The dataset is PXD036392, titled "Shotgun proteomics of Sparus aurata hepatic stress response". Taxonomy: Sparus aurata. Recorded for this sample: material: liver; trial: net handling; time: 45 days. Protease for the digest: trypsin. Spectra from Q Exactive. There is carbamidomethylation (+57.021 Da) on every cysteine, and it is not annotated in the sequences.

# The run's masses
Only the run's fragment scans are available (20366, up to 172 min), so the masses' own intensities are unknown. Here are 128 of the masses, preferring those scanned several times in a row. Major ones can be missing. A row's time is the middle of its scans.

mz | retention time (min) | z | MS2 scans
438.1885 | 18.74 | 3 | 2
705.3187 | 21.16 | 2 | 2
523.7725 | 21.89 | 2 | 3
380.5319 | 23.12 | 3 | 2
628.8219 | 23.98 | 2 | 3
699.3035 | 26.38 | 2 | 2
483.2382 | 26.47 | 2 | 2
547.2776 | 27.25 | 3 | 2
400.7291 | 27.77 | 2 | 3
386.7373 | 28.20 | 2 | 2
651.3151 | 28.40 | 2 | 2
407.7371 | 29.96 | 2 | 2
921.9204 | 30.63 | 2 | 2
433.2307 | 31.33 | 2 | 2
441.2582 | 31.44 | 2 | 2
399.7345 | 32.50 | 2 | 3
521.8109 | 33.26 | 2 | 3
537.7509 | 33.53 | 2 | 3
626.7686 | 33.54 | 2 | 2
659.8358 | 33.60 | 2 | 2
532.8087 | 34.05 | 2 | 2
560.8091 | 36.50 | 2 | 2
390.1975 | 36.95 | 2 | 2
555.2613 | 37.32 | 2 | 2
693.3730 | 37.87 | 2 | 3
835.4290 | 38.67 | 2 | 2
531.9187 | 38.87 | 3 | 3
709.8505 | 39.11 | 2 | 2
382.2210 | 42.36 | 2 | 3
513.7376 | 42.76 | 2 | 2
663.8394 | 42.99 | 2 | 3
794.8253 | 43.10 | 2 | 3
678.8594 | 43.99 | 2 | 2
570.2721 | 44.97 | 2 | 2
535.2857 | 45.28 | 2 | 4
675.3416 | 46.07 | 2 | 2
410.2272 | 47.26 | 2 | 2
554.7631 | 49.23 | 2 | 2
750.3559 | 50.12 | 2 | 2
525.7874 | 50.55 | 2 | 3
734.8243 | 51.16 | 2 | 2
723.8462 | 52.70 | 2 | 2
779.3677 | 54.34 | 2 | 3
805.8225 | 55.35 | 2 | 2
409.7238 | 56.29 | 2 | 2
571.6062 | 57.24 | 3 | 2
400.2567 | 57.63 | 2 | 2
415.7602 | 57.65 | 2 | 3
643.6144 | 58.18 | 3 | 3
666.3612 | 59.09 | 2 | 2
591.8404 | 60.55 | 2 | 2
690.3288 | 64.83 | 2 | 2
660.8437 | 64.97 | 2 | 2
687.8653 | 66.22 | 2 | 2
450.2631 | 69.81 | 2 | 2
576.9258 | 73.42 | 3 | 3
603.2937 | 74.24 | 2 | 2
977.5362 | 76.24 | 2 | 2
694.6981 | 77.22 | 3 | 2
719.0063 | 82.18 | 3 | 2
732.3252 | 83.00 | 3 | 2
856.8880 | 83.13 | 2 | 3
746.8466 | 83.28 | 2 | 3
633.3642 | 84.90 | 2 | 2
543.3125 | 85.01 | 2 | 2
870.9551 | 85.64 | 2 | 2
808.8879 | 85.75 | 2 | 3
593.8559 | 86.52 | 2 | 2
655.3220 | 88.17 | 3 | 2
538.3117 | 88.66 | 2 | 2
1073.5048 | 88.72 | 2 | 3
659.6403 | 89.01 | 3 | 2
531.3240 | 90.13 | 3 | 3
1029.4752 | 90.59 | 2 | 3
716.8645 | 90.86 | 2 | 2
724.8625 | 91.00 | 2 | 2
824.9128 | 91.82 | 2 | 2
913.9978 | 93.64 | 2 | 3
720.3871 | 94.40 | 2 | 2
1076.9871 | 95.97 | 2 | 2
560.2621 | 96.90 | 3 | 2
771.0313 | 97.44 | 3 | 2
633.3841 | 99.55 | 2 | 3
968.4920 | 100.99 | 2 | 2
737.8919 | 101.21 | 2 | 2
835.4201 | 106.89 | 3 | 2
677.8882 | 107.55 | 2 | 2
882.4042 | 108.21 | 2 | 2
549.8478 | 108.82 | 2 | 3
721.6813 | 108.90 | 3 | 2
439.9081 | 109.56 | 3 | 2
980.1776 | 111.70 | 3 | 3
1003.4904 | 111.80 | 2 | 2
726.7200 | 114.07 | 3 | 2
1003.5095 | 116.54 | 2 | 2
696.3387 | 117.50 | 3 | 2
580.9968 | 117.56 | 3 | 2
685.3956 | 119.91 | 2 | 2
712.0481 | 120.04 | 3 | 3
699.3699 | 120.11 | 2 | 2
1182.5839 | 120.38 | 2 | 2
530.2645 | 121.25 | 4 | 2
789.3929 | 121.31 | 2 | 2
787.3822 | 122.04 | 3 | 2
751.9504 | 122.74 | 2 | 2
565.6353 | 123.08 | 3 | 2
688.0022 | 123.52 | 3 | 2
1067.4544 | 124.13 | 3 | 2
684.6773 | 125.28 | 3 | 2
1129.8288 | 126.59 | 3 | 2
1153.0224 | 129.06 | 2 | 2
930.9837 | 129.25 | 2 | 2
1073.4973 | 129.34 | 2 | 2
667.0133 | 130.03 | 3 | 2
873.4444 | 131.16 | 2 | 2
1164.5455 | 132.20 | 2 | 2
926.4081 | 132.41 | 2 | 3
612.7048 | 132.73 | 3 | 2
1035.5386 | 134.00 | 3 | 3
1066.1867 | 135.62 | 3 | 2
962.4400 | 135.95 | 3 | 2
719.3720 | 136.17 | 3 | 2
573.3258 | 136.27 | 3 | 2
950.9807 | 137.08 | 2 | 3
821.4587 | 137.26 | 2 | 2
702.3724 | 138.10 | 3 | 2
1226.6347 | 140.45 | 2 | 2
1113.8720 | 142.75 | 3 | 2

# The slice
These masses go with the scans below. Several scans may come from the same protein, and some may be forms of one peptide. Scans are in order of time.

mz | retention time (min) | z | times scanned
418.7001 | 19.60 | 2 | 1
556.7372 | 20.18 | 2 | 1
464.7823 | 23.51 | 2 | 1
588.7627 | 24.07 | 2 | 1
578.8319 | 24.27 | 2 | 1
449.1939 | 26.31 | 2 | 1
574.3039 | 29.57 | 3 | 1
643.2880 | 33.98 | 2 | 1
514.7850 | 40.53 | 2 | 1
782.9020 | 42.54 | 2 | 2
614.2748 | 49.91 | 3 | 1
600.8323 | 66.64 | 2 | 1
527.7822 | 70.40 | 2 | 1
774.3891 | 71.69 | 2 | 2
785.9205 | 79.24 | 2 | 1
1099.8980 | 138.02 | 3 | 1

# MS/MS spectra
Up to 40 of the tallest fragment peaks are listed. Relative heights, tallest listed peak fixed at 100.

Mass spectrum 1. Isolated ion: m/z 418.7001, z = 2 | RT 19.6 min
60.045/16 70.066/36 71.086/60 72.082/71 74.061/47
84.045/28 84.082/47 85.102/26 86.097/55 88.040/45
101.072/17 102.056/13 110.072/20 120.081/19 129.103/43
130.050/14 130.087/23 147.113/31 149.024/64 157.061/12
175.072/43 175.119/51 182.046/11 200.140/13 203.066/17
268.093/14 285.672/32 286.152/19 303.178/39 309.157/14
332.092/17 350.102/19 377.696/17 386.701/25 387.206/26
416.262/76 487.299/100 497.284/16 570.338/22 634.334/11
Peak identities: 175.119: y1 +R, 303.178: y2 +Q, 416.262: y3 +L, 487.299: y4 +A, 634.334: y5 +M(ox), 203.066: b2 +DS, 350.102: b3 +M(ox), 286.152: y2-NH3, 570.338: y5-CH4SO, 309.157: y5-NH3++, 332.092: b3-H2O, 88.040: a1, 175.072: a2, 386.701: precursor-CH4SO++, 60.045: imm(S), 84.045: imm(Q-NH3), 86.097: imm(L/I), 101.072: imm(Q)
Peptide: DSM(ox)ALQR [99%]

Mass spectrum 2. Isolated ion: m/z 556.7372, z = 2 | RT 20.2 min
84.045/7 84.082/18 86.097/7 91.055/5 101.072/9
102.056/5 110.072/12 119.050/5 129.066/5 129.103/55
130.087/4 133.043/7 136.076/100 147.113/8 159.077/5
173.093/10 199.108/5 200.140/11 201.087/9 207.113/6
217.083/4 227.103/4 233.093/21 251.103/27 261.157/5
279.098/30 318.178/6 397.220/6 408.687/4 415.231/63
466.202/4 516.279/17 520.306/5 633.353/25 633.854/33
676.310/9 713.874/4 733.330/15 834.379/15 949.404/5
Peak identities: 147.113: y1 +K, 261.157: y3 +GG, 318.178: y4 +G, 415.231: y5 +P, 516.279: y6 +T, 676.310: y7 +C, 733.330: y8 +G, 834.379: y9 +T, 949.404: y10 +D, 279.098: b2 +YD, 129.103: y1-H2O, 130.087: y1-NH3, 408.687: y9-H2O++, 466.202: y10-H2O++, 251.103: a2, 159.077: internal TG, 199.108: internal TP, 217.083: internal DT, 84.082: imm(K-NH3), 133.043: imm(C(cam)), 136.076: imm(Y)
Peptide: YDTGCTPGGGK [99%]

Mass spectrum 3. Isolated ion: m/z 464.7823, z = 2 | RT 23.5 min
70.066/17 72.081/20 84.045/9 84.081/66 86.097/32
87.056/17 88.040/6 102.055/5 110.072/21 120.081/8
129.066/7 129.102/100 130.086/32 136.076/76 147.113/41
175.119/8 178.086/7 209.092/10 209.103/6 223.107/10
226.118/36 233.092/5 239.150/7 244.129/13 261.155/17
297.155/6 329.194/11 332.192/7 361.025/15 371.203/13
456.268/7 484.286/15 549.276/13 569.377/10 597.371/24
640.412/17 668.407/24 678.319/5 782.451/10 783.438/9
Peak identities: 147.113: y1 +K, 261.155: y2 +N, 332.192: y3 +A, 371.203: b3 +VRD, 484.286: b4 +L, 597.371: b5 +L, 668.407: b6 +A, 782.451: b7 +N, 129.102: y1-H2O, 130.086: y1-NH3, 244.129: y2-NH3, 239.150: b2-NH3, 569.377: a5, 640.412: a6, 456.268: precursor-NH3++, 72.081: imm(V), 84.081: imm(K-NH3), 86.097: imm(L/I), 87.056: imm(N), 88.040: imm(D)
Peptide: VRDLLANK [99%]

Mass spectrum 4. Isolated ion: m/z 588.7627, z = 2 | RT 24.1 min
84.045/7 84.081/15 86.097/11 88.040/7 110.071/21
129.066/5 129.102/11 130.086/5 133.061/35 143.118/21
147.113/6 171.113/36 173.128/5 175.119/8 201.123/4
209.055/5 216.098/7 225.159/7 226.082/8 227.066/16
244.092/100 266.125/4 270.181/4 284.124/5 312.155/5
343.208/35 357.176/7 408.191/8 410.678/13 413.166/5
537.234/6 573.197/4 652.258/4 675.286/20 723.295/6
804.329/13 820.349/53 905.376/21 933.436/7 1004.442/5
Peak identities: 147.113: y1 +K, 408.191: y3 +CT, 537.234: y4 +E, 652.258: y5 +D, 723.295: y6 +A, 820.349: y7 +P, 410.678: y7++, 933.436: y8 +L, 244.092: b2 +DQ, 357.176: b3 +L, 129.102: y1-H2O, 130.086: y1-NH3, 226.082: b2-H2O, 227.066: b2-NH3, 88.040: a1, 216.098: a2, 284.124: internal PAD, 413.166: internal PADE, 573.197: internal PADEC, 84.045: imm(E-H2O), 84.081: imm(K-NH3), 86.097: imm(L/I)
Peptide: DQLPADECTK [99%]

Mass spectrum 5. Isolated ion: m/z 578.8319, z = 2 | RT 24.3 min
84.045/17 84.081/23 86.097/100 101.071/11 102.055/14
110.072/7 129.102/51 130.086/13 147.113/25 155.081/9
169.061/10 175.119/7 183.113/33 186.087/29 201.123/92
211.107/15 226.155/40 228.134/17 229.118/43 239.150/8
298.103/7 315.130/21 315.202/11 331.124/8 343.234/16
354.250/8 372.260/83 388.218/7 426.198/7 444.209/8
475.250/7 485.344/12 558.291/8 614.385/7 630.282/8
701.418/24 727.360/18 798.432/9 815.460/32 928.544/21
Peak identities: 147.113: y1 +K, 372.260: y3 +PK, 485.344: y4 +I, 614.385: y5 +E, 701.418: y6 +S, 815.460: y7 +N, 928.544: y8 +I, 229.118: b2 +EV, 129.102: y1-H2O, 130.086: y1-NH3, 354.250: y3-H2O, 798.432: y7-NH3, 211.107: b2-H2O, 102.055: a1, 201.123: a2, 226.155: internal PK, 228.134: internal IN, 331.124: internal NSE, 444.209: internal INSE, 84.045: imm(E-H2O), 84.081: imm(K-NH3), 86.097: imm(L/I)
Peptide: EVINSEIPKK [99%]

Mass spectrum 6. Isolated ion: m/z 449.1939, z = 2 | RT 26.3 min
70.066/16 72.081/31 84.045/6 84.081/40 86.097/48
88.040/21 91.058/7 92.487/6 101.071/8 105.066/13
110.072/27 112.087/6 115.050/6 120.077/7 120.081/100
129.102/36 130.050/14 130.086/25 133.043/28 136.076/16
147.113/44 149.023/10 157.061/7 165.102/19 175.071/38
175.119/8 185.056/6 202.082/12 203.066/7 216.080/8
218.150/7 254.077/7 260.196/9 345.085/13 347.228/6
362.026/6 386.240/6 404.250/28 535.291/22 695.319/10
Peak identities: 147.113: y1 +K, 260.196: y2 +L, 347.228: y3 +S, 404.250: y4 +G, 535.291: y5 +M, 695.319: y6 +C, 203.066: b2 +DS, 129.102: y1-H2O, 130.086: y1-NH3, 386.240: y4-H2O, 185.056: b2-H2O, 345.085: b3-H2O, 88.040: a1, 175.071: a2, 84.081: imm(K-NH3), 86.097: imm(L/I), 133.043: imm(C(cam))
Peptide: DSCMGSLK [99%]

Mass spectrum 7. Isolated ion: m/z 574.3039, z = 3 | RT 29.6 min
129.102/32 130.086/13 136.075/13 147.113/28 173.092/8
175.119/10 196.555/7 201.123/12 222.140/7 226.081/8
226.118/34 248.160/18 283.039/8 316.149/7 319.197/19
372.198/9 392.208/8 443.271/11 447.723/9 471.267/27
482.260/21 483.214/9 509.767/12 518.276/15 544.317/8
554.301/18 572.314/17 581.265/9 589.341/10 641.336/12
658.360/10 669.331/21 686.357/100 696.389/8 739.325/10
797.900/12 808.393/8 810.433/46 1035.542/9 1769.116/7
Peak identities: 147.113: y1 +K, 248.160: y2 +T, 319.197: y3 +A, 482.260: y4 +Y, 696.389: y6 +TL, 810.433: y7 +N, 1035.542: y9 +PQ, 518.276: y9++, 372.198: b3 +RQS, 471.267: b4 +V, 572.314: b5 +T, 686.357: b6 +N, 392.208: b7++ +P, 129.102: y1-H2O, 130.086: y1-NH3, 509.767: y9-NH3++, 554.301: b5-H2O, 669.331: b6-NH3, 447.723: b8-NH3++, 443.271: a4, 544.317: a5, 658.360: a6, 173.092: internal AT, 201.123: internal VT, 226.118: internal PQ, 136.075: imm(Y)
Peptide: RQSVTNPQNTLYATK [99%]

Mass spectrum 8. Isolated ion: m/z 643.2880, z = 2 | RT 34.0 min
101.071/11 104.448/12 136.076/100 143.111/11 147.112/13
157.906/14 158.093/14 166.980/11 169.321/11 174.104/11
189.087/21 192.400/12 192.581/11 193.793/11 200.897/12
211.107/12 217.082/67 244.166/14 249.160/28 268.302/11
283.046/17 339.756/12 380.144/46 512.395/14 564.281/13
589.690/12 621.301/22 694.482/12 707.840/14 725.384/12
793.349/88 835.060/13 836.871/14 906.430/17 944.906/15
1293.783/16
Peak identities: 147.112: y1 +K, 564.281: y5, 621.301: y6 +G, 793.349: y8 +GD, 906.430: y9 +I, 217.082: b2 +SE, 380.144: b3 +Y, 189.087: a2, 136.076: imm(Y)
Peptide: SEYIGDGSACVK [99%]

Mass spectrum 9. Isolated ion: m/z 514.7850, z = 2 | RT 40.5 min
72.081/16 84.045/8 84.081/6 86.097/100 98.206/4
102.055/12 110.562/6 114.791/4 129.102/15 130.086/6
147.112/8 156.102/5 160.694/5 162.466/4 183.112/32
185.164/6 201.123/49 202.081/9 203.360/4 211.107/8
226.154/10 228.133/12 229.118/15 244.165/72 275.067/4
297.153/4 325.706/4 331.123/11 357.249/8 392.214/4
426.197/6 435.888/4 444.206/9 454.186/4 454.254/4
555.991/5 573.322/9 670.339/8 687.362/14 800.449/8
Relative to scan 5, the neutral mass is about 128.09 Da lighter. Shared peaks include scan 5's b2 and y1. Moved by the same mass: that scan's y3 to 244.165 (y2 here), y4 to 357.249 (y3 here), y6 to 573.322 (y5 here), y7 to 687.362 (y6 here), y8 to 800.449 (y7 here).
Peak identities: 147.112: y1 +K, 244.165: y2 +P, 357.249: y3 +I, 573.322: y5 +SE, 687.362: y6 +N, 800.449: y7 +I, 229.118: b2 +EV, 129.102: y1-H2O, 130.086: y1-NH3, 226.154: y2-H2O, 670.339: y6-NH3, 392.214: y7-NH3++, 211.107: b2-H2O, 102.055: a1, 201.123: a2, 202.081: internal NS, 228.133: internal IN, 331.123: internal NSE, 444.206: internal INSE, 72.081: imm(V), 84.045: imm(E-H2O), 84.081: imm(K-NH3), 86.097: imm(L/I)
Peptide: EVINSEIPK [99%]

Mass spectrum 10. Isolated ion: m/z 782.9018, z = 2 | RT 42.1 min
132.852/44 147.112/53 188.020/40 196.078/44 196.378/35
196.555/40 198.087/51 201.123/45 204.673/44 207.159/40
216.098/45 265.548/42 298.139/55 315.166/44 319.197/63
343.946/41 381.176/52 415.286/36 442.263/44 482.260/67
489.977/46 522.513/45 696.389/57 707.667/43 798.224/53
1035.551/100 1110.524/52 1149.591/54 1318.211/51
Compared with scan 7, the neutral mass is about 156.10 Da lighter. Shared peaks include that scan's y1, y3, y4, y6 and y9. Shifted by that mass: that scan's b3 to 216.098 (b2 here), b4 to 315.166 (b3 here).
Peak identities: 147.112: y1 +K, 319.197: y3 +AT, 482.260: y4 +Y, 696.389: y6 +TL, 1035.551: y9 +PQN, 1149.591: y10 +N, 216.098: b2 +QS, 315.166: b3 +V, 198.087: b2-H2O, 298.139: b3-NH3, 201.123: internal VT
Peptide: QSVTNPQNTLYATK [99%]

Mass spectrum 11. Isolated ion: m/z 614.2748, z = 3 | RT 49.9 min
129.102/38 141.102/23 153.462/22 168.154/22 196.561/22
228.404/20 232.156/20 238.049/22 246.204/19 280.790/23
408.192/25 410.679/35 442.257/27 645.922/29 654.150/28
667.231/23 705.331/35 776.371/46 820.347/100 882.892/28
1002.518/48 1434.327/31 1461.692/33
Compared with scan 4, the neutral mass is about 664.29 Da heavier. The peaks in common include scan 4's y3, y7 and y7++.
Peak identities: 408.192: y3 +CTK, 820.347: y7, 410.679: y7++, 129.102: y1-H2O
Peptide: MEEFKDQLPADECTK [60%]; else something unlisted [40%]

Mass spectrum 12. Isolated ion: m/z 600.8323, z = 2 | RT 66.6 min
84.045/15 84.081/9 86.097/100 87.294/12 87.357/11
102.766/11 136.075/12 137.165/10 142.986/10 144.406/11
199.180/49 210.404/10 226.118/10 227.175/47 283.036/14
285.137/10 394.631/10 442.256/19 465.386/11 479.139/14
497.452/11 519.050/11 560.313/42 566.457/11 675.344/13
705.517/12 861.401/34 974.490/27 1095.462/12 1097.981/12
Peak identities: 560.313: y5, 675.344: y6 +D, 861.401: y8 +DA, 974.490: y9 +I, 227.175: b2 +IL, 199.180: a2, 84.045: imm(Q-NH3), 86.097: imm(L/I)
Peptide: ILIDADSGLQR [90%]

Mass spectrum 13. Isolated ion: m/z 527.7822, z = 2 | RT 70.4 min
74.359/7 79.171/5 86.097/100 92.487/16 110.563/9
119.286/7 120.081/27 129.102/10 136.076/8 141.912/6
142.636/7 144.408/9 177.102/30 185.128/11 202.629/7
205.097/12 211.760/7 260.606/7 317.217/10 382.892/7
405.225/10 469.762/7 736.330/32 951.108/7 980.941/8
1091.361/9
Peak identities: 317.217: y3 +GLK, 185.128: b2 +LA, 129.102: y1-H2O, 86.097: imm(L/I), 120.081: imm(F), 136.076: imm(Y)
Peptide: LAQFDYGLK [65%]; else LAQFDYGIK [25%]
Leucine and isoleucine cannot be told apart here.

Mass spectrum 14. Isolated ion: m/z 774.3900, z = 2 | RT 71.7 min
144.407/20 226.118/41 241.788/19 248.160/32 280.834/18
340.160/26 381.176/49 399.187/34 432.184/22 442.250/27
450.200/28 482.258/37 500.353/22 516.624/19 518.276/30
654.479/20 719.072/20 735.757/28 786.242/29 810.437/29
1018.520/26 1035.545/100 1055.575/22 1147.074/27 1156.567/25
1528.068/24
Compared with scan 7, the neutral mass is about 173.12 Da lighter. The peaks in common include that scan's y2, y4, y7, y9 and y9++. Shifted by that mass: that scan's b5 to 399.187 (b4 here).
Peak identities: 248.160: y2 +TK, 482.258: y4 +YA, 810.437: y7 +NTL, 1035.545: y9 +PQ, 518.276: y9++, 399.187: b4, 1018.520: y9-NH3, 381.176: b4-H2O, 226.118: internal PQ, 340.160: internal NPQ
Peptide: (pyro)-QSVTNPQNTLYATK [90%]

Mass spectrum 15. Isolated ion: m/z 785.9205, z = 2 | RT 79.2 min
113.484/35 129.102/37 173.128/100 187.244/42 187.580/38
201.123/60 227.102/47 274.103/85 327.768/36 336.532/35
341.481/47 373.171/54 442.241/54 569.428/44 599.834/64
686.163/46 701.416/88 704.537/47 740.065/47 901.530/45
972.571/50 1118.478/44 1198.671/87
Peak identities: 701.416: y7, 901.530: y9 +TV, 972.571: y10 +A, 1198.671: y12 +PE, 599.834: y12++, 201.123: b2 +VT, 373.171: b4 +GD, 129.102: y1-H2O, 173.128: a2, 227.102: internal PE, 274.103: internal TGD
Peptide: VTGDPEATVGLVAVDK [90%]

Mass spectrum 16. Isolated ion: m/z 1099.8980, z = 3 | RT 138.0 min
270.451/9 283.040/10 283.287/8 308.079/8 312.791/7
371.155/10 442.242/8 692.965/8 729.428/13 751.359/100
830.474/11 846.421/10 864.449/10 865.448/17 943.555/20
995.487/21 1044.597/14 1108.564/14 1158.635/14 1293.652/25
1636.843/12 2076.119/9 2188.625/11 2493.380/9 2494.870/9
Peak identities: 751.359: y7, 864.449: y8 +I, 995.487: y9 +M, 1108.564: y10 +I, 1293.652: y12 +GQ, 729.428: b7, 830.474: b8 +T, 943.555: b9 +L, 1044.597: b10 +T, 1158.635: b11 +N, 846.421: y8-H2O, 371.155: internal PTGD
Peptide: RLASTTVTLTNENSFQQLGQIMIPTGDFSK [90%]

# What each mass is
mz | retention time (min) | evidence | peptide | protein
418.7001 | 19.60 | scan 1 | DSM(ox)ALQR | HSPA9
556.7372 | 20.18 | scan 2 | YDTGCTPGGGK | Complement C3-like (A0A671YQN5)
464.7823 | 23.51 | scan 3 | VRDLLANK | HSPA9
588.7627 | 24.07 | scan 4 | DQLPADECTK | HSPA9
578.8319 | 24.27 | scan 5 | EVINSEIPKK | Complement C3-like (A0A671YQN5)
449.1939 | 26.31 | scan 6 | DSCMGSLK | Complement C3-like (A0A671YQN5)
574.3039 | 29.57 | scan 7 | RQSVTNPQNTLYATK | HSPA9
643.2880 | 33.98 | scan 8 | SEYIGDGSACVK | Complement C3-like (A0A671YQN5)
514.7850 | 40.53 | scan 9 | EVINSEIPK | Complement C3-like (A0A671YQN5)
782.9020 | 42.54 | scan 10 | QSVTNPQNTLYATK | HSPA9
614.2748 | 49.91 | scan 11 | MEEFKDQLPADECTK (uncertain) | HSPA9, if the peptide is right
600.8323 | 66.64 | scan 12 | ILIDADSGLQR | FAM120C
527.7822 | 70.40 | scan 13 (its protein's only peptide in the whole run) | LAQFDYGLK (I or L uncertain) | ATAD3A (rests on one peptide)
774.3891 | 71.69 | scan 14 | (pyro)-QSVTNPQNTLYATK | HSPA9
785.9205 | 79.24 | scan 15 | VTGDPEATVGLVAVDK | Complement C3-like (A0A671YQN5)
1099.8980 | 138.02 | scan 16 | RLASTTVTLTNENSFQQLGQIMIPTGDFSK | Complement C3-like (A0A671YQN5)

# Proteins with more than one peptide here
- Scans 1, 3, 4, 7, 10 and 14: 5 peptides of Stress-70 protein, mitochondrial (HSPA9, A0A671VRA1). These scans cover residues 104-118, 298-304, 598-607 and 615-622 of its 681 residues. Scan 11 may belong here too.
- Scans 2, 5, 6, 8, 9, 15 and 16: 7 peptides of Complement C3-like (LOC115582874, A0A671YQN5). These scans cover residues 70-99, 550-557, 577-592, 615-625, 705-716 and 956-965 of its 1660 residues.